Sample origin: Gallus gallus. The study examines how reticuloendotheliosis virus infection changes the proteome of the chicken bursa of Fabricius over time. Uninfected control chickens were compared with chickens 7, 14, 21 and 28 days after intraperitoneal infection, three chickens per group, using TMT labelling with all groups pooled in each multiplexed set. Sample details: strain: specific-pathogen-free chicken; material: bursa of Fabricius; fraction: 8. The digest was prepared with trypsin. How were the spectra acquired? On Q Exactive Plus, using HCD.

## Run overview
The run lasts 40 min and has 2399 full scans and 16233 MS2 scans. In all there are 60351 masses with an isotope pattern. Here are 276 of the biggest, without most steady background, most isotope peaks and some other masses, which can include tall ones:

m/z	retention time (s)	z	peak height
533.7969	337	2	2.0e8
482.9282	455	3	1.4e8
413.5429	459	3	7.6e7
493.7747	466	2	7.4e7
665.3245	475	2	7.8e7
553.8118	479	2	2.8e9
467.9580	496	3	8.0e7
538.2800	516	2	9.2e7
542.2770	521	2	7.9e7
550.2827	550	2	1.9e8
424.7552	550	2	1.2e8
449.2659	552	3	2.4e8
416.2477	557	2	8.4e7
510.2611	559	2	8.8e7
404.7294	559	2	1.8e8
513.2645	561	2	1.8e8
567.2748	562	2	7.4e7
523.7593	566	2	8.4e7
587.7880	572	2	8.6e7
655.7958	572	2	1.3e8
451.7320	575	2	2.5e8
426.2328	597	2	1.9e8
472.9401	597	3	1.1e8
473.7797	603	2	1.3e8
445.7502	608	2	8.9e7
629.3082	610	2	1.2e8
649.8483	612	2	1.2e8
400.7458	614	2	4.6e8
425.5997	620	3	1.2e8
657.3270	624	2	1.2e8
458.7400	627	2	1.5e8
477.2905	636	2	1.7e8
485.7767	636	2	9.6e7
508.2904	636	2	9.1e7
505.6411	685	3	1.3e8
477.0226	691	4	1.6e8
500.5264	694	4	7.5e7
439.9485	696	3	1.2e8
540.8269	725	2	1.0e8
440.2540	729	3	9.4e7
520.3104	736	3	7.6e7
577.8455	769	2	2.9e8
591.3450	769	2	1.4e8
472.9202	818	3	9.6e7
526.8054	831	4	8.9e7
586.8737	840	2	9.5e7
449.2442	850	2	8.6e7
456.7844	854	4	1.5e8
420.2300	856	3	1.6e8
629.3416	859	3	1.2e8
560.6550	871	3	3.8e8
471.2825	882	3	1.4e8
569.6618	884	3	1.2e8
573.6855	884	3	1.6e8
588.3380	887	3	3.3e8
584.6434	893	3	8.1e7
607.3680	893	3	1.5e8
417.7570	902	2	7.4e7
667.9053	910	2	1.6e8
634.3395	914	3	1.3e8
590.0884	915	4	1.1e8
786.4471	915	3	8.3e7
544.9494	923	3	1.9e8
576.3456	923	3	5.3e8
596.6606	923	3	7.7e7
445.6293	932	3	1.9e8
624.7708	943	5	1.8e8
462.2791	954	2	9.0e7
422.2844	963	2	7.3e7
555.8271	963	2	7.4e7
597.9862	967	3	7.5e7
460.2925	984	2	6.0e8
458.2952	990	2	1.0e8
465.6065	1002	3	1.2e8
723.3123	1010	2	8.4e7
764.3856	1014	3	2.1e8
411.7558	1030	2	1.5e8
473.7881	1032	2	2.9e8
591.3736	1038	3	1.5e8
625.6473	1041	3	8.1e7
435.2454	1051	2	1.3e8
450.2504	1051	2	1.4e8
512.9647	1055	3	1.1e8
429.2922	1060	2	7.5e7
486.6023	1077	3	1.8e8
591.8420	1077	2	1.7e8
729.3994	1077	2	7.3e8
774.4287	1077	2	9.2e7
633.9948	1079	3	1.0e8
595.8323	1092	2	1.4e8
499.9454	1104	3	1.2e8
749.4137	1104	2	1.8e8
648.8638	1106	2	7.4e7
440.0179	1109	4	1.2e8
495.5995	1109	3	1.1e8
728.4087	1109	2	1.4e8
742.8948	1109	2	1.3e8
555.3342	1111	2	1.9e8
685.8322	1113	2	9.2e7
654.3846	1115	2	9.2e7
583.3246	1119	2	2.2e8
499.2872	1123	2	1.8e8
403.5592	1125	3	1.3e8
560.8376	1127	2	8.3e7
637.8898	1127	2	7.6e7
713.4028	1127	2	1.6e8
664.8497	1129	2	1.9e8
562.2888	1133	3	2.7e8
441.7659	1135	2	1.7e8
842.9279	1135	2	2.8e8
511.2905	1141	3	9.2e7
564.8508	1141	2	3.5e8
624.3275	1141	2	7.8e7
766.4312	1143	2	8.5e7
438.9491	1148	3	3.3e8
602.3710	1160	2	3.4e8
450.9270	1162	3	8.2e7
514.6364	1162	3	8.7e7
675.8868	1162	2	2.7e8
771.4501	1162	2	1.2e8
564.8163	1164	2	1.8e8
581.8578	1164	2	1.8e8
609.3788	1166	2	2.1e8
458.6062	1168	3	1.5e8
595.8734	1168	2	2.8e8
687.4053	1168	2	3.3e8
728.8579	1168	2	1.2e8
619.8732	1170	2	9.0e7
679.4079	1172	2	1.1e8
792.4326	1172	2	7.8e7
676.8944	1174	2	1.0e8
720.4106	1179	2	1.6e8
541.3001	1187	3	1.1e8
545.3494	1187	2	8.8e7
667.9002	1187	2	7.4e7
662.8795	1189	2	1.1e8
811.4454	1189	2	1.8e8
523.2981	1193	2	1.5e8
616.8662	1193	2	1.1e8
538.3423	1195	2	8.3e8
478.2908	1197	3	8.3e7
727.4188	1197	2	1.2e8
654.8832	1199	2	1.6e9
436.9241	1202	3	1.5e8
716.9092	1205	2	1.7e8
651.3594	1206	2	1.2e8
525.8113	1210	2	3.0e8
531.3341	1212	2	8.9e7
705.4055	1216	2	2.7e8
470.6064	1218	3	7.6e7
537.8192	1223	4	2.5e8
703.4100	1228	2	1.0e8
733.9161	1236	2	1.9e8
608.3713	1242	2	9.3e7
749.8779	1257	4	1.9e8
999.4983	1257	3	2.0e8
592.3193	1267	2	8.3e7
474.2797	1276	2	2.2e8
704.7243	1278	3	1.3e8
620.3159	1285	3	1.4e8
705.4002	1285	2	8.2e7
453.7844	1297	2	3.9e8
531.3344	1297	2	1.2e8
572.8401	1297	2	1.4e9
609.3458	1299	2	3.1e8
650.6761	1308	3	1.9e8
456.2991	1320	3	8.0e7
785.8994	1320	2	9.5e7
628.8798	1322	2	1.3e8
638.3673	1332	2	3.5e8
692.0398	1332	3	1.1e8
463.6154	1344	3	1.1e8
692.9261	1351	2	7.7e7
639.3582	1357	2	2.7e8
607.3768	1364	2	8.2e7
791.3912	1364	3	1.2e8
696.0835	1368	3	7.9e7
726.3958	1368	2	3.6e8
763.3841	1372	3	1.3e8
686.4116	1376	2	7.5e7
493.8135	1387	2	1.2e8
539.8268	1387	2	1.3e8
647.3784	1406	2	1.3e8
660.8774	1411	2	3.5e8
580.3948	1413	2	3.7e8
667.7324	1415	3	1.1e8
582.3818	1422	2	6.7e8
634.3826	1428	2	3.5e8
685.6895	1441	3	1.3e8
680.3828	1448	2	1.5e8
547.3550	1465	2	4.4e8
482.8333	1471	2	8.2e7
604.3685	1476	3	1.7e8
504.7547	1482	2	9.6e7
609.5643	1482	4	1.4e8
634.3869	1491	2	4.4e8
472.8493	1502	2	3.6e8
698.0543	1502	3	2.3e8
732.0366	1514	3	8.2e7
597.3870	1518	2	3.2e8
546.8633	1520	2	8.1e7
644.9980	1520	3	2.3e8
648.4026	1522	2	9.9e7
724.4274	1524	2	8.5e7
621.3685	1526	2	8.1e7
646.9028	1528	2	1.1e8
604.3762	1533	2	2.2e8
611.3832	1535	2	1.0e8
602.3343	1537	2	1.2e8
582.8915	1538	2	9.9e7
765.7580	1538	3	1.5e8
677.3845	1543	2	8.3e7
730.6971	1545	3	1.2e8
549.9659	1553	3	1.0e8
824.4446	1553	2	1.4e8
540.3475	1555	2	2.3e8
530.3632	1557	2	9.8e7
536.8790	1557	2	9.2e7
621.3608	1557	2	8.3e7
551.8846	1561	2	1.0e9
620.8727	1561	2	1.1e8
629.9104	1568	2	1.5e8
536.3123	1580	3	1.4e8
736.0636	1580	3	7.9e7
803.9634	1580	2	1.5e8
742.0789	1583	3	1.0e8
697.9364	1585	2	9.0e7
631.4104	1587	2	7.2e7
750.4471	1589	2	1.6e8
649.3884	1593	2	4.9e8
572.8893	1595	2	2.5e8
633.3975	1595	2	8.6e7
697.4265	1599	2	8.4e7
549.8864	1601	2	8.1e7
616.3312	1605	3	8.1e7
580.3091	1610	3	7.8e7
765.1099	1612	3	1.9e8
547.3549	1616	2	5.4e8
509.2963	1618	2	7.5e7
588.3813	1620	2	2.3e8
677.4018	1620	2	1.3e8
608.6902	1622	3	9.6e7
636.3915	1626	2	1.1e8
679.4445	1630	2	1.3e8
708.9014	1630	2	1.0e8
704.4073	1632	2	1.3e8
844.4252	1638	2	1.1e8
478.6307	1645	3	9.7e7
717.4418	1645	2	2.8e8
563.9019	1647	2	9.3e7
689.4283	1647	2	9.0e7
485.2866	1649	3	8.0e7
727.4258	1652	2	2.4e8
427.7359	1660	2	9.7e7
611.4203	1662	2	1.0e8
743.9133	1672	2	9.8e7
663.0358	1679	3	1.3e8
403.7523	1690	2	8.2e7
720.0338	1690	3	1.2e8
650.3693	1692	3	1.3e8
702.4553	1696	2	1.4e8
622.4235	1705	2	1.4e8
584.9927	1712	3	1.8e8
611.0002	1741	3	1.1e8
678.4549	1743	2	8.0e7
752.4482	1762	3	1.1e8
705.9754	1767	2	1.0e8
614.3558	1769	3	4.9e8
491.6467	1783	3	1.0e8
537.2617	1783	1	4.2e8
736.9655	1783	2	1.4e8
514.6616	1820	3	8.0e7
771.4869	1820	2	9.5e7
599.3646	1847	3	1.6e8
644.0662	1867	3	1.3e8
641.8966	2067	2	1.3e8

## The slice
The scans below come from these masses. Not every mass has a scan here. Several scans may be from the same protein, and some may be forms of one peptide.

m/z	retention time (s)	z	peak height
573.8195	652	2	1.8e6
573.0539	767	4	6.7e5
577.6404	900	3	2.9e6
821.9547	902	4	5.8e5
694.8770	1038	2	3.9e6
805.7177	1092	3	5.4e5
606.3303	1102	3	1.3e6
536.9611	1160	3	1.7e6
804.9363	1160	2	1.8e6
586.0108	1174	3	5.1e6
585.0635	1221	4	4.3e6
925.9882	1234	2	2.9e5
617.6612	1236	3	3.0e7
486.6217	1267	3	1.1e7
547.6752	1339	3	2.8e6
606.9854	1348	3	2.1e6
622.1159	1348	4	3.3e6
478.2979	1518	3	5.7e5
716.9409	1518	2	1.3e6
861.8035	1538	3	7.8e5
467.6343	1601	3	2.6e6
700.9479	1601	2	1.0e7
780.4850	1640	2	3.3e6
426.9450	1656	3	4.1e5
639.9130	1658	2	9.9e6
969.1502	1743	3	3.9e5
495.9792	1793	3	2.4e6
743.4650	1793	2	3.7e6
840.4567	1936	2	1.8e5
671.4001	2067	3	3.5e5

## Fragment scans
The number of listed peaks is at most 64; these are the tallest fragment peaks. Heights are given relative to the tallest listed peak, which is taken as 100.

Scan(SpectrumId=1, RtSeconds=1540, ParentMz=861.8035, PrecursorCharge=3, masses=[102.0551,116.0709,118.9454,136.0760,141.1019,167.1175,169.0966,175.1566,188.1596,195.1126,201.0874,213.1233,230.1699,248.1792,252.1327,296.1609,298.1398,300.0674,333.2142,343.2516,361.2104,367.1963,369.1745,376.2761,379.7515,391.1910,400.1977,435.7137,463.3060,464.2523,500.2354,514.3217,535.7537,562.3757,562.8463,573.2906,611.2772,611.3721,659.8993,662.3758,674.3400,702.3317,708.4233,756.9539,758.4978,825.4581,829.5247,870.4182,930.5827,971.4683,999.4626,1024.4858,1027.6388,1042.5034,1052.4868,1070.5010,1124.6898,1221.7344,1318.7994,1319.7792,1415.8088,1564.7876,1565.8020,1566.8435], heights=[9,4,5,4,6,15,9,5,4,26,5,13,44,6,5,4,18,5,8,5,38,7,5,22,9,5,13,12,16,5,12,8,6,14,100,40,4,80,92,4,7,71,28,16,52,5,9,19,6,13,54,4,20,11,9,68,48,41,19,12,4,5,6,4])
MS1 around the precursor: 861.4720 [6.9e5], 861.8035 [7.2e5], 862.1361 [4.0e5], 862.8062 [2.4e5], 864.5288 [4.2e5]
Sequences that fit:
#1 (+229.16)-MPDEPAEAPPPPPPTAPVVSK(+229.16) selected as M+1	0.99
Protein: Bromodomain containing 3 (BRD3, E1C8U8)
Identified fragments: 562.8463 y9^2, 659.8993 y11^2, 611.3721 y10^2, 702.3317 b4, 1070.5010 b8, 999.4626 b7, 758.4978 y5, 1124.6898 y9, 230.1699 tag ion, 1221.7344 y10, 573.2906 b3, 361.2104 b1, 708.4233 y12^2, 195.1126 PP internal, 376.2761 y1, 1027.6388 y8, 870.4182 b6, 1318.7994 y11, 298.1398 EPA internal, 756.9539 y13^2, 463.3060 y2, 167.1175 PP-CO internal, 562.3757 y3, 971.4683 a7, 1042.5034 a8, 379.7515 y5^2, 829.5247 y6, 102.0551 imm(E), 1052.4868 b8-H2O, 169.0966 PA internal, 333.2142 a1, 514.3217 y8^2, 367.1963 PPTA internal, 674.3400 a4, 141.1019 PA-CO internal, 930.5827 y7, 369.1745 PAEA internal, 201.0874 AE internal, 464.2523 PPPTA internal, 296.1609 PPT internal

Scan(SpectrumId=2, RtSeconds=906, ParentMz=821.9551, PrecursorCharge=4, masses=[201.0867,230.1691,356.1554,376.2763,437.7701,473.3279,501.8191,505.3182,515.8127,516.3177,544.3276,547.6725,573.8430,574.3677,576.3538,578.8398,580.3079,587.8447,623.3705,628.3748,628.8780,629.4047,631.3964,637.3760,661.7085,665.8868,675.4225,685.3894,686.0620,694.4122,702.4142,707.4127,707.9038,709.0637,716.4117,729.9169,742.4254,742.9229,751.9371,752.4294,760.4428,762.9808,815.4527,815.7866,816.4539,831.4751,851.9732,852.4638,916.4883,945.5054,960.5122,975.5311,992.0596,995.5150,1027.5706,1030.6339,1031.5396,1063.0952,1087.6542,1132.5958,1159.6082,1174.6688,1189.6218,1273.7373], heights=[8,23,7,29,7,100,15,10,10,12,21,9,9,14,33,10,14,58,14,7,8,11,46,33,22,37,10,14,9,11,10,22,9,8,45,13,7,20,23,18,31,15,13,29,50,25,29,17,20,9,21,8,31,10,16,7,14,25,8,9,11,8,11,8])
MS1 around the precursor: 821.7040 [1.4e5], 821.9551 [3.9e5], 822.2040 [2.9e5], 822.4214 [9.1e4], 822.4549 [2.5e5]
Sequences that fit:
#1 (+229.16)-K(+229.16)SK(+229.16)PEPAVN(+0.98)GGGGDAAPSGNEVAEK(+229.16) selected as M+1	0.90
Protein: Nuclear autoantigenic sperm protein (NASP, A0A8V1A0K5)
Identified fragments: 576.3538 y3, 992.0596 b14^2, 376.2763 y1, 1063.0952 b16^2, 230.1691 tag ion, 661.7085 b14^3, 1027.5706 b15^2, 762.9808 b8^2, 580.3079 y9^2, 685.3894 b15^3, 623.3705 b13^3, 1159.6082 y9, 629.4047 b5^2, 675.4225 y4, 505.3182 y2, 975.5311 y7, 709.0637 b16^3, 356.1554 PSGN internal

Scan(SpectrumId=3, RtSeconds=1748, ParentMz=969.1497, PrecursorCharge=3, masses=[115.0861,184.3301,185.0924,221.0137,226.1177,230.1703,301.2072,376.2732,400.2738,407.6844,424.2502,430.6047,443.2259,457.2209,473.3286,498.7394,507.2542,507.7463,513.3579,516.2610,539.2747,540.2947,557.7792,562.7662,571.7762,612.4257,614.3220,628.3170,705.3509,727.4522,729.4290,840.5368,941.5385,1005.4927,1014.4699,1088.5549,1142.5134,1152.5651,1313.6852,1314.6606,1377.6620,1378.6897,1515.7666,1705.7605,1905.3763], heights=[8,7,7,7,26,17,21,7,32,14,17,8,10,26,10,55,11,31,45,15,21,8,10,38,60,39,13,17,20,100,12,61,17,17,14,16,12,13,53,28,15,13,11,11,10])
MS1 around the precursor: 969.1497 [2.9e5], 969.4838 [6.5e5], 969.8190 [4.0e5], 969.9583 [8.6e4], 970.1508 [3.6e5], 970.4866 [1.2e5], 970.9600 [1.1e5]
Sequences that fit: no peptide assigned

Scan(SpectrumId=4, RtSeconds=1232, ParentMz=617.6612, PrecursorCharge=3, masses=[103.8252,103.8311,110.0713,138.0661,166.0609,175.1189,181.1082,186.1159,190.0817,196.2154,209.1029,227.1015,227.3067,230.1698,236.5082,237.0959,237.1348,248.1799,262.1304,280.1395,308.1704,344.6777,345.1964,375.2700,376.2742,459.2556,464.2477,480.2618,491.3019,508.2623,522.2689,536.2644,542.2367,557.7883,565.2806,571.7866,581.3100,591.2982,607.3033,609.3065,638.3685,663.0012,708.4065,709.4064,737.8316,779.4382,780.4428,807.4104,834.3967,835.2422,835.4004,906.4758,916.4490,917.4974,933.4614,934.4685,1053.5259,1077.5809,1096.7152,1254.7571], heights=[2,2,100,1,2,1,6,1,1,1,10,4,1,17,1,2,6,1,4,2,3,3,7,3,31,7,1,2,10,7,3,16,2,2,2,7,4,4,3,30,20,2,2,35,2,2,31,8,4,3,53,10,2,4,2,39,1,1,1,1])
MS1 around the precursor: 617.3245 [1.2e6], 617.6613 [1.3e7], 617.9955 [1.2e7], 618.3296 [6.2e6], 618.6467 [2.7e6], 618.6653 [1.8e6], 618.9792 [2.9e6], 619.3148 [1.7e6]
Sequences that fit:
#1 (+229.16)-DYTPEVHAAFDK(+229.16)	0.99
Protein: Hemoglobin subunit alpha-D (HBAD, P02001) (or a close relative)
Identified fragments: 110.0713 imm(H), 835.4004 b5, 934.4685 b6, 709.4064 y4, 376.2742 y1, 780.4428 y5, 609.3065 b3, 638.3685 y3, 230.1698 tag ion, 536.2644 b7^2, 209.1029 HA internal, 491.3019 y2, 906.4758 a6, 807.4104 a5, 345.1964 b1, 508.2623 b2, 459.2556 y6^2, 571.7866 b8^2, 237.1348 VH internal, 181.1082 HA-CO internal, 227.1015 PE internal, 581.3100 a3, 917.4974 y6, 591.2982 b3-H2O, 607.3033 b9^2, 308.1704 VHA internal, 280.1395 HAA internal, 480.2618 a2, 1053.5259 b7-H2O

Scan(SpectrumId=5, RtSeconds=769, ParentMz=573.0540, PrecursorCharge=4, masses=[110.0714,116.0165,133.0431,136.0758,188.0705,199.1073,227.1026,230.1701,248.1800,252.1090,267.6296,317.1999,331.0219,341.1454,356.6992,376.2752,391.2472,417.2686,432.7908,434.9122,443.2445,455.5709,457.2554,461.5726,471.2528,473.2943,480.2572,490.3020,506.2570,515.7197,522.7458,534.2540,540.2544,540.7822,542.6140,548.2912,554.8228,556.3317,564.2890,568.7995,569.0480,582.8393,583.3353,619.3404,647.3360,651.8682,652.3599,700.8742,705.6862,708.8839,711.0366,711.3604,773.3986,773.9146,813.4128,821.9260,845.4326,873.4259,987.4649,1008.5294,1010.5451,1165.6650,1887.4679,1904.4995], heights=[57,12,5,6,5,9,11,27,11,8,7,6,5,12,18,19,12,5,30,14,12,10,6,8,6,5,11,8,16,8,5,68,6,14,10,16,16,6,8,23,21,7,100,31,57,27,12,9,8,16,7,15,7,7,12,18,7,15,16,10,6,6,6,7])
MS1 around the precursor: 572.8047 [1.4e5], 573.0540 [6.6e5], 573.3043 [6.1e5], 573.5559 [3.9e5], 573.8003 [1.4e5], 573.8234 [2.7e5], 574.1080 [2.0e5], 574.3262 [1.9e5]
Sequences that fit:
#1 (+229.16)-SGC(+57.02)IPENHGEDMK(+229.16)K(+229.16)	0.99
Protein: Pseudouridylate synthase 1 homolog (PUS1, A0A8V0ZXM5)
Identified fragments: 583.3353 y6^2, 534.2540 b3, 110.0714 imm(H), 647.3360 b4, 619.3404 a4, 432.7908 y3^2, 230.1701 tag ion, 651.8682 y7^2, 568.7995 prec-NH3^4, 569.0480 prec-NH3^4 13C, 376.2752 y1, 821.9260 y10^2, 554.8228 y5^2, 987.4649 b7, 708.8839 y8^2, 506.2570 a3, 548.2912 y10^3, 873.4259 b6, 434.9122 y7^3, 341.1454 PEN internal, 813.4128 y10-NH3^2, 227.1026 PE internal, 199.1073 PE-CO internal, 490.3020 y4^2, 252.1090 NH internal, 845.4326 a6, 773.3986 y9^2, 1165.6650 y6, 317.1999 b1, 133.0431 imm(C(cam))

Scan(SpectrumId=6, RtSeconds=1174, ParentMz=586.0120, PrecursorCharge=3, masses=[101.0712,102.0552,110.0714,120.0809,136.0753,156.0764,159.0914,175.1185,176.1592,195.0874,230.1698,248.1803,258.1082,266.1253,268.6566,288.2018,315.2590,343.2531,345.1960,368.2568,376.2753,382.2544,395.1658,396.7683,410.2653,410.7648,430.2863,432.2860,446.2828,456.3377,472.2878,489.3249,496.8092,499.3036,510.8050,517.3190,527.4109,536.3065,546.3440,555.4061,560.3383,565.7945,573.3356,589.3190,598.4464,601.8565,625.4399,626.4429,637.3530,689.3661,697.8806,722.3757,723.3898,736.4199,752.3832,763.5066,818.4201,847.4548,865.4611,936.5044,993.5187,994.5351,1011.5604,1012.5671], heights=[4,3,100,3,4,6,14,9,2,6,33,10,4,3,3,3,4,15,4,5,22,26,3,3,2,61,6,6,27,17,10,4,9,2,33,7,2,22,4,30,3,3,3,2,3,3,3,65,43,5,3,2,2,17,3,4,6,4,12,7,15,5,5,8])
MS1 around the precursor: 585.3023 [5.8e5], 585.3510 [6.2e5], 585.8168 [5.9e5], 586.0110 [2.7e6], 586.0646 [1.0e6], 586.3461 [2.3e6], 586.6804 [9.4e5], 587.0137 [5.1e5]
Sequences that fit:
#1 (+229.16)-LLVAHGAEVTC(+57.02)K(+229.16)	0.99
Protein: Ankyrin repeat domain 28 (ANKRD28, A0A3Q2U8S7)
Identified fragments: 110.0714 imm(H), 626.4429 b4, 410.7648 b6^2, 637.3530 y3, 230.1698 tag ion, 510.8050 b8^2, 555.4061 b3, 446.2828 b7^2, 382.2544 b5^2, 376.2753 y1, 536.3065 y2, 456.3377 b2, 736.4199 y4, 343.2531 b1, 993.5187 y7, 865.4611 y5, 936.5044 y6, 195.0874 HG internal, 258.1082 GAE internal, 315.2590 a1, 763.5066 b5, 847.4548 y5-H2O, 102.0552 imm(E), 560.3383 b9^2, 266.1253 AHG internal, 565.7945 y8^2, 601.8565 b10-H2O^2, 598.4464 a4, 395.1658 HGAE internal, 268.6566 y2^2, 527.4109 a3

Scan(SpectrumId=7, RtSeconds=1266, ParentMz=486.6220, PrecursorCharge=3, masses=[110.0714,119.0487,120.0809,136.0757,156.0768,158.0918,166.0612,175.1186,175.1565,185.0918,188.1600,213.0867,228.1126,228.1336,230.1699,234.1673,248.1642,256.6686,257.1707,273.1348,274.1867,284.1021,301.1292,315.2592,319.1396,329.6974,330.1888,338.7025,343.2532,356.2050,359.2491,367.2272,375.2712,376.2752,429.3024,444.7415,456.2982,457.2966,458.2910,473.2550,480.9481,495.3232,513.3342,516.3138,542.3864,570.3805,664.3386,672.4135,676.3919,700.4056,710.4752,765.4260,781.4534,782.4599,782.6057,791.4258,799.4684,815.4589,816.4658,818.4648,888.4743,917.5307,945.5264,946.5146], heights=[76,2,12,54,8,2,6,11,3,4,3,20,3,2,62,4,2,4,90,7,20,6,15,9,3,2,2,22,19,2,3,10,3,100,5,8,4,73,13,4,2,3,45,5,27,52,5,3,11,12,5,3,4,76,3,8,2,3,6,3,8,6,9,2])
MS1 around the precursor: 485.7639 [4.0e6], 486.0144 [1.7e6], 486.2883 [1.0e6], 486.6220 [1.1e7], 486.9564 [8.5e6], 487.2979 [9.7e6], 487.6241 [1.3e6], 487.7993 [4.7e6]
Sequences that fit:
#1 (+229.16)-LNLPDYHK(+229.16)	0.99
Protein: Bromodomain containing 3 (BRD3, E1C8U8)
Identified fragments: 376.2752 y1, 257.1707 y2^2, 782.4599 b5, 110.0714 imm(H), 457.2966 b2, 230.1699 tag ion, 136.0757 imm(Y), 570.3805 b3, 513.3342 y2, 542.3864 a3, 338.7025 y3^2, 213.0867 PD internal, 343.2532 b1, 301.1292 YH internal, 676.3919 y3, 315.2592 a1, 945.5264 b6, 888.4743 y5, 444.7415 y5^2, 791.4258 y4, 273.1348 YH-CO internal, 917.5307 a6, 429.3024 a2, 185.0918 PD-CO internal, 495.3232 y2-H2O, 765.4260 b5-NH3, 359.2491 y1-NH3, 480.9481 prec-NH3^3, 228.1336 NL internal, 330.1888 y3-NH3^2

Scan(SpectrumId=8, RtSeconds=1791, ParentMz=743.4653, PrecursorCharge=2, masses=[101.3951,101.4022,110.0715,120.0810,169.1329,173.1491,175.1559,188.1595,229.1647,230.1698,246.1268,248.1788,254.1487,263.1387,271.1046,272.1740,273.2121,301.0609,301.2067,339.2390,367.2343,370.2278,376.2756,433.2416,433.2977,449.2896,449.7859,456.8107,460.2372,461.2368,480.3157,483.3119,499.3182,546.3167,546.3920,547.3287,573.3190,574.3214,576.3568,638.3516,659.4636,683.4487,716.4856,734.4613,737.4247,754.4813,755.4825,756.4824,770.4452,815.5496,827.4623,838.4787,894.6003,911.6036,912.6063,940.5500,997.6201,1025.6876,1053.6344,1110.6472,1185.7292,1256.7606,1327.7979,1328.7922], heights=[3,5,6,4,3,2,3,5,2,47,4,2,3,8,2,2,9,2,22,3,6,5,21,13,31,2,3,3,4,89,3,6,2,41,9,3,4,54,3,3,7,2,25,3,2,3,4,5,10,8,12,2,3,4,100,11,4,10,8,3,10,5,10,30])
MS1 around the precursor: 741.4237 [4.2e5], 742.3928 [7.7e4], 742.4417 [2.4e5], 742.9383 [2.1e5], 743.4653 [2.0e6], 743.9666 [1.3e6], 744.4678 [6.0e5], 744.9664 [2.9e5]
Sequences that fit:
#1 (+229.16)-AC(+57.02)IPVGLLGK(+229.16)	0.99
Protein: Probable ATP-dependent RNA helicase DDX27 (DDX27, A0A8V0YNF9)
Identified fragments: 912.6063 y7, 461.2368 b2, 574.3214 b3, 230.1698 tag ion, 546.3167 a3, 433.2977 y2, 716.4856 y5, 301.2067 b1, 376.2756 y1, 433.2416 a2, 827.4623 b6, 940.5500 b7, 1185.7292 y9, 1025.6876 y8, 770.4452 b5, 273.2121 a1, 1053.6344 b8, 815.5496 y6, 659.4636 y4, 367.2343 IPVG internal, 254.1487 PVG internal, 456.8107 y7^2, 734.4613 prec-H2O^2, 480.3157 PVGLL internal, 1110.6472 b9

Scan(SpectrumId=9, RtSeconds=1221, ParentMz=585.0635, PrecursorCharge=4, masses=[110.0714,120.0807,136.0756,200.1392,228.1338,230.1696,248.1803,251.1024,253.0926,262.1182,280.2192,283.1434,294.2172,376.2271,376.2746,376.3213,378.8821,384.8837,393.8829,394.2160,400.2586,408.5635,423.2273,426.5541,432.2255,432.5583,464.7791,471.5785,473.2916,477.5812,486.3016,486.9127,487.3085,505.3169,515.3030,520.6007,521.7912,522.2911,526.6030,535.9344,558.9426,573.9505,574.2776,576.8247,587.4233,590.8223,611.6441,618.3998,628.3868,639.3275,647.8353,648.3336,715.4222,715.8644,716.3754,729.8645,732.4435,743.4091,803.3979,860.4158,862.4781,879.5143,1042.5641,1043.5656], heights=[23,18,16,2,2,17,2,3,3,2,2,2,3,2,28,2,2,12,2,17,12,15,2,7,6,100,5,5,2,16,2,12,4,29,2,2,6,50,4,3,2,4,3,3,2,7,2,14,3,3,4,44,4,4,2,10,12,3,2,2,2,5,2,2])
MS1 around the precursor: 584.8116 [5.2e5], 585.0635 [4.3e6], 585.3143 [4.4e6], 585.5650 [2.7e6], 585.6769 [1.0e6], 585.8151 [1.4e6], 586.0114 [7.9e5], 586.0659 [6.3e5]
Sequences that fit:
#1 (+229.16)-K(+229.16)PDEDHDYFNLEK(+229.16)	0.99
Protein: Serine/threonine-protein phosphatase CPPED1 (CPPED1, A0A8V0ZCV8)
Identified fragments: 432.5583 b7^3, 522.2911 b5^2, 648.3336 b7^2, 505.3169 y2, 376.2746 y1, 110.0714 imm(H), 120.0807 imm(F), 230.1696 tag ion, 394.2160 b6^3, 136.0756 imm(Y), 618.3998 y3, 400.2586 b3^2, 732.4435 y4, 486.9127 b8^3, 729.8645 b8^2, 590.8223 b6^2, 432.2255 y8^3, 521.7912 y6^2, 879.5143 y5, 464.7791 b4^2, 573.9505 b10^3, 487.3085 y2-H2O, 647.8353 y8^2, 715.4222 y4-NH3, 639.3275 b7-H2O^2, 294.2172 b1^2, 535.9344 b9^3, 253.0926 DH internal, 200.1392 NL-CO internal, 587.4233 b1, 1043.5656 b5, 1042.5641 y6, 860.4158 b10^2, 862.4781 y5-NH3, 803.3979 b9^2, 611.6441 b11^3, 262.1182 FN internal, 228.1338 NL internal

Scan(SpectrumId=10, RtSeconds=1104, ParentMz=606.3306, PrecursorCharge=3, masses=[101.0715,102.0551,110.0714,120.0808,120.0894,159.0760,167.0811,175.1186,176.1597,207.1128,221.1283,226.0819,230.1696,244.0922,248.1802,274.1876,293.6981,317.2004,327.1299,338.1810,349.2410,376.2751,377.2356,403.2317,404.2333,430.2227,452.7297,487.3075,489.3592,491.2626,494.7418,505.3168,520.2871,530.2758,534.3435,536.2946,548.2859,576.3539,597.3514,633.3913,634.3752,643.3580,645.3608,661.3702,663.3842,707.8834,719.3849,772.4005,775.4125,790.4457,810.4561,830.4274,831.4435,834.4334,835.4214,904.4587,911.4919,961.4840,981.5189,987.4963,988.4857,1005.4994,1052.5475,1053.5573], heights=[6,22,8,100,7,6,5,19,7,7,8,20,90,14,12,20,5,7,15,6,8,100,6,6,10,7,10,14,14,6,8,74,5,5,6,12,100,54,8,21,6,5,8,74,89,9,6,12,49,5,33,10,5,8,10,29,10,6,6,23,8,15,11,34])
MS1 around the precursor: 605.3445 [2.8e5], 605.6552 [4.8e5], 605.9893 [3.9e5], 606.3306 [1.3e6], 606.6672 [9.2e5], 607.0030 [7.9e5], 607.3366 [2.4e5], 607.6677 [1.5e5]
Sequences that fit:
#1 (+229.16)-VREPMTQITEEVR	0.35
Protein: Inositol 1,4,5-trisphosphate receptor (ITPR1, A0A8V0ZJT0), if the peptide is right
Identified fragments: 230.1696 tag ion, 1053.5573 b7-H2O, 102.0551 imm(E), 274.1876 y2, 175.1186 y1, 772.4005 b11^2, 536.2946 b7^2, 707.8834 b10^2, 597.3514 b3-NH3, 403.2317 y3, 101.0715 imm(Q), 643.3580 b9^2

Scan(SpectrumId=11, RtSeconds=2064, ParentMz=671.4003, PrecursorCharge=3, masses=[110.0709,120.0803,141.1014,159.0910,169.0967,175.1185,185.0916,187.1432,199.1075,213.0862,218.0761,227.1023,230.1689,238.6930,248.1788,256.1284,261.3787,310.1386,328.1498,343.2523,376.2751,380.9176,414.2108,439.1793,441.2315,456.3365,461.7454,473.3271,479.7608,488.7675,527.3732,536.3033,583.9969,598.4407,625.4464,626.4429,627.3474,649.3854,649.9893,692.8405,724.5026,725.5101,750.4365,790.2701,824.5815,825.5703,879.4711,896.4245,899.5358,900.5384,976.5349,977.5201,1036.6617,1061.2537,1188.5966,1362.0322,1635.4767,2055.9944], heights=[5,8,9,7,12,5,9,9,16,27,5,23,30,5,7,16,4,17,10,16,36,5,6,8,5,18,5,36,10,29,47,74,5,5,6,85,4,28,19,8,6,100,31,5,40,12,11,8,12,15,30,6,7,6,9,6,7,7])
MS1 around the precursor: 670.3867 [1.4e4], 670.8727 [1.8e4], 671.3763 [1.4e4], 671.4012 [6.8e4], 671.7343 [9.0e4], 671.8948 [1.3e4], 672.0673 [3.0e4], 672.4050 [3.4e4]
Sequences that fit:
#1 (+229.16)-LLAVVVPDPETLC(+57.02)K(+229.16)	0.99
Protein: Long-chain-fatty-acid--CoA ligase (ACSL1, A0A8V0XMJ6)
Identified fragments: 725.5101 b5, 626.4429 b4, 536.3033 y2, 527.3732 b3, 824.5815 b6, 376.2751 y1, 750.4365 y4, 976.5349 y6, 230.1689 tag ion, 488.7675 y6^2, 649.3854 y3, 213.0862 PD internal, 227.1023 PE internal, 456.3365 b2, 310.1386 PDP internal, 343.2523 b1, 199.1075 PE-CO internal, 879.4711 y5, 328.1498 PET internal, 479.7608 y6-H2O^2, 1188.5966 y8, 185.0916 PD-CO internal, 439.1793 PDPE internal, 1036.6617 b8, 441.2315 PETL internal

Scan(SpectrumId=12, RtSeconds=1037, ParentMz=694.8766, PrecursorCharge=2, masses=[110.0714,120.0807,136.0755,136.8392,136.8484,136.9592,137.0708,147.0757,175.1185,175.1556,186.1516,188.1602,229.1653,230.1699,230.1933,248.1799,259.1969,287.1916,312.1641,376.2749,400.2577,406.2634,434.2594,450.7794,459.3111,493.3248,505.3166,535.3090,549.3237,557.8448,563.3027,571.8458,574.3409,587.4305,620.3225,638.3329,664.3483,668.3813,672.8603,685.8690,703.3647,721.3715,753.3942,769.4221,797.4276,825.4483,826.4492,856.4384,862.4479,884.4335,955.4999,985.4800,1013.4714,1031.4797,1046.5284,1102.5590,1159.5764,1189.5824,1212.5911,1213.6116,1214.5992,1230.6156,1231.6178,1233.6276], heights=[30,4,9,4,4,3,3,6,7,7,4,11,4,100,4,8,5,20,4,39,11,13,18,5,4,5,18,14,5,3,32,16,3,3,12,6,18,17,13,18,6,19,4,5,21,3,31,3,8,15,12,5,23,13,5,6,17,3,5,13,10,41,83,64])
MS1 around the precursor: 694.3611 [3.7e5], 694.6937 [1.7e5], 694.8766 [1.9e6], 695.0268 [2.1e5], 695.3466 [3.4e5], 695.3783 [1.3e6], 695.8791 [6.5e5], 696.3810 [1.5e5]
Sequences that fit:
#1 (+229.16)-GFEGTYEK(+229.16)	0.99
Protein: Long-chain-fatty-acid--CoA ligase (ACSL1, A0A8V0XMJ6)
Identified fragments: 230.1699 tag ion, 376.2749 y1, 563.3027 b3, 826.4492 y5, 1013.4714 b7, 287.1916 b1, 721.3715 b5, 505.3166 y2, 685.8690 prec-H2O^2, 434.2594 b2, 668.3813 y3, 884.4335 b6, 535.3090 a3, 406.2634 a2, 955.4999 y6, 620.3225 b4, 136.0755 imm(Y), 1102.5590 y7, 703.3647 b5-H2O, 769.4221 y4, 985.4800 a7, 259.1969 a1, 120.0807 imm(F), 856.4384 a6

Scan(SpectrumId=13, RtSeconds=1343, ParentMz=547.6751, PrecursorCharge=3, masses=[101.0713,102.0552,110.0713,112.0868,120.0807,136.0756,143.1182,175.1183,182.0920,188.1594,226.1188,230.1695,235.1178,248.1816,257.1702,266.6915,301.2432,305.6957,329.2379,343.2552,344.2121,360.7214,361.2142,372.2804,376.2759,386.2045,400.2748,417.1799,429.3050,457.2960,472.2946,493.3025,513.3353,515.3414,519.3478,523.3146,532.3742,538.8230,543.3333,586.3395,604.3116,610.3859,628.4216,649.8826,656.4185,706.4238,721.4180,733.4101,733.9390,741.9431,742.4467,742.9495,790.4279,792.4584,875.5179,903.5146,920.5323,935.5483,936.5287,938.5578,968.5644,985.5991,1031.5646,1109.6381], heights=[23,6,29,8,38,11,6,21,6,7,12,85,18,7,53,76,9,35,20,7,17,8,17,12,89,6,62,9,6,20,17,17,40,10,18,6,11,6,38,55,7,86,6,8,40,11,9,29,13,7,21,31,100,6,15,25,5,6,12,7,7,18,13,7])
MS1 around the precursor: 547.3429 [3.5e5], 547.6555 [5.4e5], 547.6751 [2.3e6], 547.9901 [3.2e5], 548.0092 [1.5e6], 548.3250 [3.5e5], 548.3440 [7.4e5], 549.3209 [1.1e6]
Sequences that fit:
#1 (+229.16)-NLERNRPK(+229.16)R	0.55
Protein: Protein Jumonji (JARID2, Q5F363), if the peptide is right
Identified fragments: 230.1695 tag ion, 266.6915 y2^2, 586.3395 b3, 742.4467 b4, 175.1183 y1, 457.2960 b2, 344.2121 b1, 733.9390 b8^2, 532.3742 y2, 515.3414 y2-NH3, 112.0868 imm(R-NH3), 1109.6381 b7, 429.3050 a2, 102.0552 imm(E)
Apparently also in the isolation window: (+229.16)-NLEFGLQPHK(+229.16)/3 at m/z 547.66, with 376.2759 y1, 513.3353 y2, 610.3859 y3, 733.4101 b4, 790.4279 b5, 903.5146 b6, 1031.5646 b7

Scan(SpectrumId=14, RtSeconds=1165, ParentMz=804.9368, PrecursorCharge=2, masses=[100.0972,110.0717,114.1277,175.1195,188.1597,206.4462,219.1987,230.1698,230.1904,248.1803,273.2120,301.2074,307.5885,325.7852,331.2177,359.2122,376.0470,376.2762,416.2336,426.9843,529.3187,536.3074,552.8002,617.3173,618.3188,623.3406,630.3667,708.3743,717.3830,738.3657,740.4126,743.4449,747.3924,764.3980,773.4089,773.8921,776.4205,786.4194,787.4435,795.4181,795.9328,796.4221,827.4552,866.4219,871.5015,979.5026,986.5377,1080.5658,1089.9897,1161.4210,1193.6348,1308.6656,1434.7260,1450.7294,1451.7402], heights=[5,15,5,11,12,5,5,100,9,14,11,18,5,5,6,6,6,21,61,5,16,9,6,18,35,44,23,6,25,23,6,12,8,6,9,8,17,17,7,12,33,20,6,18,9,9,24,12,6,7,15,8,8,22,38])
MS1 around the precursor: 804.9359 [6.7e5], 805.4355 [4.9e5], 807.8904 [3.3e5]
Sequences that fit:
#1 (+229.16)-ADLTLQDSC(+57.02)K(+229.16)	0.99
Protein: Ankyrin repeat domain 28 (ANKRD28, A0A3Q2U8S7)
Identified fragments: 230.1698 tag ion, 416.2336 b2, 623.3406 y3, 795.9328 prec-H2O^2, 986.5377 b7, 630.3667 b4, 738.3657 y4, 376.2762 y1, 796.4221 prec-NH3^2, 866.4219 y5, 301.2074 b1, 529.3187 b3, 1193.6348 y8, 743.4449 b5, 1080.5658 y7, 273.2120 a1, 536.3074 y2, 871.5015 b6, 979.5026 y6, 1308.6656 y9

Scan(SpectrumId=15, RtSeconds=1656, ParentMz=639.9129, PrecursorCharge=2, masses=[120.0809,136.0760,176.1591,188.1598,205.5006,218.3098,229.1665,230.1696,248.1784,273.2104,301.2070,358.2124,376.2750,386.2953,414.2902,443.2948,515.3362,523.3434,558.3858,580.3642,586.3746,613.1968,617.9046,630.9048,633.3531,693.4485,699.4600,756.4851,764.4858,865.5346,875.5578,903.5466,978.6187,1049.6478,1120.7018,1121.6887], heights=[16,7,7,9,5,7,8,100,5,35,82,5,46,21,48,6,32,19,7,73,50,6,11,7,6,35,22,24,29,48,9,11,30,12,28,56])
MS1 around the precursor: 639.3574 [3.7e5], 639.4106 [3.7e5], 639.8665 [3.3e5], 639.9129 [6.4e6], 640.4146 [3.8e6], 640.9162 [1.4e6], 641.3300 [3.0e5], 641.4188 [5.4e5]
Sequences that fit:
#1 (+229.16)-AITALGFK(+229.16)	0.99
Protein: Probable ATP-dependent RNA helicase DDX27 (DDX27, A0A8V0YNF9)
Identified fragments: 230.1696 tag ion, 301.2070 b1, 580.3642 y3, 586.3746 b4, 414.2902 b2, 865.5346 y6, 376.2750 y1, 693.4485 y4, 273.2104 a1, 515.3362 b3, 978.6187 y7, 764.4858 y5, 756.4851 b6, 699.4600 b5, 386.2953 a2, 523.3434 y2, 120.0809 imm(F), 903.5466 b7, 875.5578 a7, 630.9048 prec-H2O^2

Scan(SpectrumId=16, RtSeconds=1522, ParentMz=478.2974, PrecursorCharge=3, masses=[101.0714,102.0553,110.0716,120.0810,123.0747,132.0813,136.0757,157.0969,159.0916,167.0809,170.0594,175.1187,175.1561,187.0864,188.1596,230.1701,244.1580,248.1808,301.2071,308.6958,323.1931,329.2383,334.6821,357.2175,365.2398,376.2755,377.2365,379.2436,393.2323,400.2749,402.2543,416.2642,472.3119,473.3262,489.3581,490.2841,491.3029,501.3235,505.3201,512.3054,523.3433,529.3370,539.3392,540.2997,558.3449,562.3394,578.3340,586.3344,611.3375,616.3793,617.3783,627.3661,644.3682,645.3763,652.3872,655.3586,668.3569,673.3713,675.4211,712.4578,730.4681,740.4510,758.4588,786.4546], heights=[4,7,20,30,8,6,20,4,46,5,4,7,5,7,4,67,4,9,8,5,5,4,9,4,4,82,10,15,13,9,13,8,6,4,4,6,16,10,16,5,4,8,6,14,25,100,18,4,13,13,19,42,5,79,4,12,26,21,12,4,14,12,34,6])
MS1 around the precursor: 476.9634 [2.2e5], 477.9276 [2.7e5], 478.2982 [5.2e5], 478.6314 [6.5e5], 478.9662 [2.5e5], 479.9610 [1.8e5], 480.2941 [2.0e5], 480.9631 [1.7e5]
Sequences that fit:
#1 (+229.16)-ATVGSLLGEK(+229.16)	0.99
Protein: HEAT repeat-containing protein 5B (HEATR5B, E1C8J1)
Identified fragments: 562.3394 y3, 376.2755 y1, 645.3763 b5, 230.1701 tag ion, 627.3661 b5-H2O, 758.4588 b6, 558.3449 b4, 617.3783 a5, 505.3201 y2, 730.4681 a6, 402.2543 b2, 675.4211 y4, 740.4510 b6-H2O, 501.3235 b3, 301.2071 b1, 102.0553 imm(E), 157.0969 VG internal, 473.3262 a3, 244.1580 y2-H2O^2

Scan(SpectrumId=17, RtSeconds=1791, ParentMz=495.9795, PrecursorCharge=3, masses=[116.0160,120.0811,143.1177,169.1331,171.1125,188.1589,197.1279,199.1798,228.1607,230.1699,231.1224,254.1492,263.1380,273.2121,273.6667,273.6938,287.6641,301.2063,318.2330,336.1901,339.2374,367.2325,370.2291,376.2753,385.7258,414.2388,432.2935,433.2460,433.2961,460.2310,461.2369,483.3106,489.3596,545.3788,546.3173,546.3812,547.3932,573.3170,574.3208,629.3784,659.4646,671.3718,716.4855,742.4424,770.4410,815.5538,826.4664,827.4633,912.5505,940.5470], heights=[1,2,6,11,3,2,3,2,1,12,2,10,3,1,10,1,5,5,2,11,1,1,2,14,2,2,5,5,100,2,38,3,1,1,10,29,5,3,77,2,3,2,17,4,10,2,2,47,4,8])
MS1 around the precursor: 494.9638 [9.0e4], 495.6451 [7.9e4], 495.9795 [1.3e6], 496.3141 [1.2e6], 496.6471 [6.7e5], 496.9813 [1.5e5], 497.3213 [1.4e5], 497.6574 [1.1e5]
Same neutral mass as scan 8, in a different charge state and at about the same time. Recurring here: scan 8's b5, b6, b7, y1, y2, y4, y5 and y6.
Sequences that fit:
#1 (+229.16)-AC(+57.02)IPVGLLGK(+229.16)	0.99
Protein: Probable ATP-dependent RNA helicase DDX27 (DDX27, A0A8V0YNF9)
Identified fragments: 433.2961 y2, 574.3208 b3, 827.4633 b6, 461.2369 b2, 546.3812 y3, 716.4855 y5, 376.2753 y1, 230.1699 tag ion, 169.1331 PV-CO internal, 770.4410 b5, 254.1492 PVG internal, 940.5470 b7, 143.1177 GL-CO internal, 301.2063 b1, 433.2460 a2, 912.5505 a7, 742.4424 a5, 659.4646 y4, 197.1279 PV internal, 171.1125 GL internal, 671.3718 b4, 815.5538 y6, 273.6938 y3^2, 273.2121 a1, 367.2325 IPVG internal

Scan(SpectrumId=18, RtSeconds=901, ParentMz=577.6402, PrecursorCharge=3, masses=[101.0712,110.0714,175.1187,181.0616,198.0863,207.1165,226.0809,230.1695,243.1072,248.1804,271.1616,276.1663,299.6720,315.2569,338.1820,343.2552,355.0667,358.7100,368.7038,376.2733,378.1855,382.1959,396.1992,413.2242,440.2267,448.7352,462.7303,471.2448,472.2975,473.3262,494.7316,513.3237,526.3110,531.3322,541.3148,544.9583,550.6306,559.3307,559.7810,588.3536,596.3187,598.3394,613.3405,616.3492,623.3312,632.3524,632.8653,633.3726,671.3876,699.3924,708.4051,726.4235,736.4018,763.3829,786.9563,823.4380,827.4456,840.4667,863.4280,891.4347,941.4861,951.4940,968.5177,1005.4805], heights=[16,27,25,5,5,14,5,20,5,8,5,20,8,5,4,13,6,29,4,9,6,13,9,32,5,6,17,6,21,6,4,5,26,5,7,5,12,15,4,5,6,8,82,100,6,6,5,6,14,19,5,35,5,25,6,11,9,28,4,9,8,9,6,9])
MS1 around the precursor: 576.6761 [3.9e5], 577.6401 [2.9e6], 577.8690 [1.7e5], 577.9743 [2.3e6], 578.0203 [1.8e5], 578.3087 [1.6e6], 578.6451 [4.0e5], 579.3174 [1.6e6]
Sequences that fit:
#1 (+229.16)-LESGM(+15.99)QNLSIHTR	0.99
Protein: Keratin, type II cytoskeletal 8 (KRT8, A0A8V0ZQC1) (or a close relative)
Identified fragments: 616.3492 b4, 613.3405 y5, 726.4235 y6, 413.2242 y3, 840.4667 y7, 110.0714 imm(H), 526.3110 y4, 175.1187 y1, 763.3829 b5, 472.2975 b2, 276.1663 y2, 230.1695 tag ion, 101.0712 imm(Q), 559.3307 b3, 207.1165 y3^2, 343.2552 b1, 823.4380 y7-NH3, 1005.4805 b7, 951.4940 y8-NH3, 827.4456 b6-CH4SO, 891.4347 b6, 396.1992 y3-NH3, 941.4861 b7-CH4SO, 598.3394 b4-H2O, 541.3148 b3-H2O, 596.3187 y5-NH3, 968.5177 y8, 315.2569 a1, 588.3536 a4, 531.3322 a3, 708.4051 y6-H2O, 243.1072 QN internal, 338.1820 SIH internal

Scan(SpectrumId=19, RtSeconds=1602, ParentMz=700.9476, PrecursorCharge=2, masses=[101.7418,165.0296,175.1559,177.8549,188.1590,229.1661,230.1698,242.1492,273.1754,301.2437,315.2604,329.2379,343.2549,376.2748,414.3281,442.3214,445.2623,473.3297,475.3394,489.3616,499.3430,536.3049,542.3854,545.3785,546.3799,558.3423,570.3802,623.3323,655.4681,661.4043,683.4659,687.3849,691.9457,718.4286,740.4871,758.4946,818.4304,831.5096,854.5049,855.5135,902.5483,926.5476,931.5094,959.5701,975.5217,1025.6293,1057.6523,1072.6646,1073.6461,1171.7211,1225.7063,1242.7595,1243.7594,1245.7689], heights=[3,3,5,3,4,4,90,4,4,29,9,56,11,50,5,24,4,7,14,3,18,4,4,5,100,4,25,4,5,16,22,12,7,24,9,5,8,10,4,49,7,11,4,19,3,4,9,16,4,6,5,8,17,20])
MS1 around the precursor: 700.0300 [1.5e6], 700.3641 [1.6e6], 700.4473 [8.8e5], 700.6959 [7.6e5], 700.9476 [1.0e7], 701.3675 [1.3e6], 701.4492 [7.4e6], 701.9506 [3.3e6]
Sequences that fit:
#1 (+229.16)-VLGALGN(+0.98)AVK(+229.16)	0.99
Protein: Hemoglobin subunit alpha-D (HBAD, P02001) (or a close relative)
Identified fragments: 546.3799 y3, 230.1698 tag ion, 329.2379 b1, 376.2748 y1, 855.5135 b7, 301.2437 a1, 570.3802 b4, 442.3214 b2, 718.4286 y5, 683.4659 b5, 959.5701 y8, 499.3430 b3, 661.4043 y4, 475.3394 y2, 926.5476 b8, 831.5096 y6, 740.4871 b6, 691.9457 prec-H2O^2, 902.5483 y7, 414.3281 a2, 655.4681 a5, 242.1492 LGA internal, 542.3854 a4

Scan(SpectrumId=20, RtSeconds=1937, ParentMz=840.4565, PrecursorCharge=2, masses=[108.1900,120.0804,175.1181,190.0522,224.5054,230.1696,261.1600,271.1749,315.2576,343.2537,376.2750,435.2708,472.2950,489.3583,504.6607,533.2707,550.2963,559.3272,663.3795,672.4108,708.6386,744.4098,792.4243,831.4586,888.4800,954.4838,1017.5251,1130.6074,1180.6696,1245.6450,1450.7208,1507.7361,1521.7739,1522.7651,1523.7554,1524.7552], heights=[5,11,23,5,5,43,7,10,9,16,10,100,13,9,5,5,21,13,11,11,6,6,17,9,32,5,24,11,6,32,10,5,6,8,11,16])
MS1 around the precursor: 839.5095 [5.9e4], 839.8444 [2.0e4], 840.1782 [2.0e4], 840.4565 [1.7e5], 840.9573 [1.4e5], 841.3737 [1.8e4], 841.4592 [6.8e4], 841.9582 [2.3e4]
Sequences that fit:
#1 (+229.16)-LESLTDEIN(+0.98)FLR	0.99
Protein: Keratin, type II cytoskeletal 8 (KRT8, A0A8V0ZQC1) (or a close relative)
Identified fragments: 435.2708 y3, 230.1696 tag ion, 1245.6450 b9, 888.4800 b6, 1017.5251 b7, 175.1181 y1, 550.2963 y4, 792.4243 y6, 343.2537 b1, 472.2950 b2, 559.3272 b3, 663.3795 y5, 672.4108 b4, 1130.6074 b8, 120.0804 imm(F), 271.1749 y2-NH3, 315.2576 a1, 261.1600 FL internal, 533.2707 y4-NH3

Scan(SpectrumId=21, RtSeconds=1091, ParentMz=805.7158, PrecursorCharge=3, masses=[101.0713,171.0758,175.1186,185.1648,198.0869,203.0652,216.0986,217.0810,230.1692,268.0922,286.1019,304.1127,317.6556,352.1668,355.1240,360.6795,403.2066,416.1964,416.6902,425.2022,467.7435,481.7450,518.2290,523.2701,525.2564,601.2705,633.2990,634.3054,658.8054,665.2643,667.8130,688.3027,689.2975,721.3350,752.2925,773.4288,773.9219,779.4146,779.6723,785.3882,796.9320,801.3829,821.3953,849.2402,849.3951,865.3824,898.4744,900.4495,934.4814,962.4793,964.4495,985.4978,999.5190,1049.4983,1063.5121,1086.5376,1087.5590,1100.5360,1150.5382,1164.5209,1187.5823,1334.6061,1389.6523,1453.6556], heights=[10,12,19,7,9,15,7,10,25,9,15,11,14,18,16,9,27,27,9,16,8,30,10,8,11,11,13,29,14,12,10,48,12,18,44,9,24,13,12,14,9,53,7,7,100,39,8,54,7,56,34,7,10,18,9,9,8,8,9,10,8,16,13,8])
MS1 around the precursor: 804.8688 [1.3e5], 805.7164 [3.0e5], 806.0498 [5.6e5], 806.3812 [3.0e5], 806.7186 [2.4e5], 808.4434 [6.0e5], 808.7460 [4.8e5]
Sequences that fit:
#1 (+229.16)-EM(+15.99)QSQISDTSVVLSM(+15.99)DNNR	0.99
Protein: Keratin, type II cytoskeletal 8 (KRT8, A0A8V0ZQC1) (or a close relative)
Identified fragments: 849.3951 b5, 962.4793 b6, 900.4495 y8-CH4SO, 801.3829 y7-CH4SO, 688.3027 y6-CH4SO, 752.2925 y6, 865.3824 y7, 964.4495 y8, 634.3054 b3, 403.2066 y3, 230.1692 tag ion, 175.1186 y1, 721.3350 b4, 1049.4983 b7, 1334.6061 b10-H2O, 286.1019 SDT-H2O internal, 203.0652 SD internal, 1389.6523 y13-CH4SO, 665.2643 y5, 304.1127 SDT internal, 601.2705 y5-CH4SO, 518.2290 y4, 217.0810 DT internal, 999.5190 y9-CH4SO, 101.0713 imm(Q), 198.0869 QS-H2O internal, 1063.5121 y9, 1150.5382 y10, 1453.6556 y13, 1100.5360 b8-CH4SO, 898.4744 b6-CH4SO, 934.4814 a6, 216.0986 QS internal, 821.3953 a5

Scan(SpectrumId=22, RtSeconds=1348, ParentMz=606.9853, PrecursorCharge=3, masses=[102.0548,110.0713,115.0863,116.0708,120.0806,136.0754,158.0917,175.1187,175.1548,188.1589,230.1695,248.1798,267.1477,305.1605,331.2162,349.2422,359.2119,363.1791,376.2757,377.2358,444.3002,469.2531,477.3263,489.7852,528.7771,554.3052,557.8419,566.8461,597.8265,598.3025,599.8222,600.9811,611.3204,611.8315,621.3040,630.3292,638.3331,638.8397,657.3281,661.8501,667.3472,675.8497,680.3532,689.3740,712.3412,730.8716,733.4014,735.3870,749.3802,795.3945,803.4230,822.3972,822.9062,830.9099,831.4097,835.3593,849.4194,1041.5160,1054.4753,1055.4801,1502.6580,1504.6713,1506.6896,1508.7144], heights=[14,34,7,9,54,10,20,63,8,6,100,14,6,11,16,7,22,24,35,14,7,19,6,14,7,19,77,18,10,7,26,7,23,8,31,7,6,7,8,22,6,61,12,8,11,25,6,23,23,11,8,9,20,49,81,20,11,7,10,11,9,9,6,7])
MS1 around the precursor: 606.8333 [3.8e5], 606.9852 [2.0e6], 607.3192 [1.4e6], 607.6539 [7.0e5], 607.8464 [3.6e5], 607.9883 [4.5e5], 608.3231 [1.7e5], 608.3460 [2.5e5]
Sequences that fit:
#1 (+229.16)-EFDK(+229.16)ENEFFR	0.99
Protein: Zinc finger CCCH-type containing 18 (ZC3H18, A0A8V0XY26)
Identified fragments: 230.1695 tag ion, 175.1187 y1, 675.8497 b7^2, 120.0806 imm(F), 621.3040 b3, 599.8222 y7^2, 730.8716 y9^2, 749.3802 b8^2, 611.3204 b6^2, 359.2119 b1, 158.0917 y1-NH3, 822.9062 b9^2, 469.2531 y3, 554.3052 b5^2, 331.2162 a1, 489.7852 b4^2, 102.0548 imm(E), 305.1605 y2-NH3, 712.3412 y5, 657.3281 y8^2, 600.9811 prec-H2O^3, 598.3025 y4

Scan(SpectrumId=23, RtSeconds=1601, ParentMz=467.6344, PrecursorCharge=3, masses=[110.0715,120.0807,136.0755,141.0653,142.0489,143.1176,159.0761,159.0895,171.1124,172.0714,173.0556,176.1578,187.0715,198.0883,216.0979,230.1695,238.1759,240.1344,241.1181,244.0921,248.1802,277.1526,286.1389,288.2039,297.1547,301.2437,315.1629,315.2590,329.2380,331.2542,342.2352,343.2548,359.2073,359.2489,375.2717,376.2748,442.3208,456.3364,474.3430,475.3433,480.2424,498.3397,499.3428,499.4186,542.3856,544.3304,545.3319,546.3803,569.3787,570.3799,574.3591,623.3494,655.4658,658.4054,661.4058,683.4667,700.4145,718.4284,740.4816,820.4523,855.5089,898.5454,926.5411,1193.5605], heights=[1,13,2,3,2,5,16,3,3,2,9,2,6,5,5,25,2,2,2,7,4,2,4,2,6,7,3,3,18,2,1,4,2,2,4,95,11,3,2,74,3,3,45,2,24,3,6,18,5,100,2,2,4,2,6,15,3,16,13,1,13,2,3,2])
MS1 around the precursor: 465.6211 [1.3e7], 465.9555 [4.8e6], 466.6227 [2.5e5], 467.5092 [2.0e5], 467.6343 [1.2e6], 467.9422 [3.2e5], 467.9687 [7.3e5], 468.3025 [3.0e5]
Same neutral mass as scan 19, in a different charge state and at about the same time. Shared peaks include that scan's b6, b7, b8, y1, y2, y3, y4 and y5.
Sequences that fit:
#1 (+229.16)-VLGALGN(+0.98)AVK(+229.16)	0.99
Protein: Hemoglobin subunit alpha-D (HBAD, P02001) (or a close relative)
Identified fragments: 570.3799 b4, 376.2748 y1, 475.3433 y2, 499.3428 b3, 230.1695 tag ion, 542.3856 a4, 546.3803 y3, 329.2380 b1, 718.4284 y5, 159.0761 N(+0.98)A-CO internal, 683.4667 b5, 740.4816 b6, 855.5089 b7, 442.3208 b2, 173.0556 GN(+0.98) internal, 244.0921 GN(+0.98)A internal, 301.2437 a1, 187.0715 N(+0.98)A internal, 661.4058 y4, 143.1176 LG-CO internal, 286.1389 LGN(+0.98) internal, 655.4658 a5, 926.5411 b8, 171.1124 LG internal, 238.1759 y2^2, 359.2489 y1-NH3

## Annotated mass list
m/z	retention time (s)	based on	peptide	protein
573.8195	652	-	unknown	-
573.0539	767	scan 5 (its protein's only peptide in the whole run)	(+229.16)-SGC(+57.02)IPENHGEDMK(+229.16)K(+229.16)	PUS1 (rests on one peptide)
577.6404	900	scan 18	(+229.16)-LESGM(+15.99)QNLSIHTR	KRT8 (or a close relative)
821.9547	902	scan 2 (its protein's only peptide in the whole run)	(+229.16)-K(+229.16)SK(+229.16)PEPAVN(+0.98)GGGGDAAPSGNEVAEK(+229.16) selected as M+1	NASP (rests on one peptide)
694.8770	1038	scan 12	(+229.16)-GFEGTYEK(+229.16)	ACSL1
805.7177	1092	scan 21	(+229.16)-EM(+15.99)QSQISDTSVVLSM(+15.99)DNNR	KRT8 (or a close relative)
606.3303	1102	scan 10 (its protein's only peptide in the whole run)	(+229.16)-VREPMTQITEEVR (only a guess)	ITPR1, if the peptide is right (rests on one peptide)
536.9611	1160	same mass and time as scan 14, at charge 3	(+229.16)-ADLTLQDSC(+57.02)K(+229.16)	ANKRD28
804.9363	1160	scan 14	(+229.16)-ADLTLQDSC(+57.02)K(+229.16)	ANKRD28
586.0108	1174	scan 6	(+229.16)-LLVAHGAEVTC(+57.02)K(+229.16)	ANKRD28
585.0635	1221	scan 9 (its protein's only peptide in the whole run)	(+229.16)-K(+229.16)PDEDHDYFNLEK(+229.16)	CPPED1 (rests on one peptide)
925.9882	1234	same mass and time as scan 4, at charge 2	(+229.16)-DYTPEVHAAFDK(+229.16)	HBAD (or a close relative)
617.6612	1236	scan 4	(+229.16)-DYTPEVHAAFDK(+229.16)	HBAD (or a close relative)
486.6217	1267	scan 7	(+229.16)-LNLPDYHK(+229.16)	BRD3
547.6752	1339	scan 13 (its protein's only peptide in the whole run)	(+229.16)-NLERNRPK(+229.16)R (uncertain)	JARID2, if the peptide is right (rests on one peptide)
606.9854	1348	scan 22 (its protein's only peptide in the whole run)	(+229.16)-EFDK(+229.16)ENEFFR	ZC3H18 (rests on one peptide)
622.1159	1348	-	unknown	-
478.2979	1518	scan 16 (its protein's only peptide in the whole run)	(+229.16)-ATVGSLLGEK(+229.16)	HEATR5B (rests on one peptide)
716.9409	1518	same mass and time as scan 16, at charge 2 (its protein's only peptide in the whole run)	(+229.16)-ATVGSLLGEK(+229.16)	HEATR5B (rests on one peptide)
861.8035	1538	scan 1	(+229.16)-MPDEPAEAPPPPPPTAPVVSK(+229.16) selected as M+1	BRD3
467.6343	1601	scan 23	(+229.16)-VLGALGN(+0.98)AVK(+229.16)	HBAD (or a close relative)
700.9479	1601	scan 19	(+229.16)-VLGALGN(+0.98)AVK(+229.16)	HBAD (or a close relative)
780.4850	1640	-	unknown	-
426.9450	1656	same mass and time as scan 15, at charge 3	(+229.16)-AITALGFK(+229.16)	DDX27
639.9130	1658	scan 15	(+229.16)-AITALGFK(+229.16)	DDX27
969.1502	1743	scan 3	unknown	-
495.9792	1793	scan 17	(+229.16)-AC(+57.02)IPVGLLGK(+229.16)	DDX27
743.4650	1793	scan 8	(+229.16)-AC(+57.02)IPVGLLGK(+229.16)	DDX27
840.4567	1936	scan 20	(+229.16)-LESLTDEIN(+0.98)FLR	KRT8 (or a close relative)
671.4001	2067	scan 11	(+229.16)-LLAVVVPDPETLC(+57.02)K(+229.16)	ACSL1

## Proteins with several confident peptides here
- Scans 1 and 7: 2 peptides of Bromodomain containing 3 (BRD3, E1C8U8). These scans cover residues 64-71 and 411-431 of its 722 residues.
- Scans 4, 19 and 23: 2 peptides of Hemoglobin subunit alpha-D (HBAD, P02001). These scans cover residues 62-71 and 116-127 of its 141 residues.
- Scans 6 and 14: 2 peptides of Ankyrin repeat domain 28 (ANKRD28, A0A3Q2U8S7). These scans cover residues 191-202 and 881-890 of its 1053 residues.
- Scans 8, 15 and 17: 2 peptides of Probable ATP-dependent RNA helicase DDX27 (DDX27, A0A8V0YNF9). These scans cover residues 220-227 and 235-244 of its 784 residues.
- Scans 11 and 12: 2 peptides of Long-chain-fatty-acid--CoA ligase (ACSL1, A0A8V0XMJ6). These scans cover residues 600-613 and 619-626 of its 701 residues.
- Scans 18, 20 and 21: 3 peptides of Keratin, type II cytoskeletal 8 (KRT8, A0A8V0ZQC1). These scans cover residues 216-227, 236-254 and 404-416 of its 476 residues.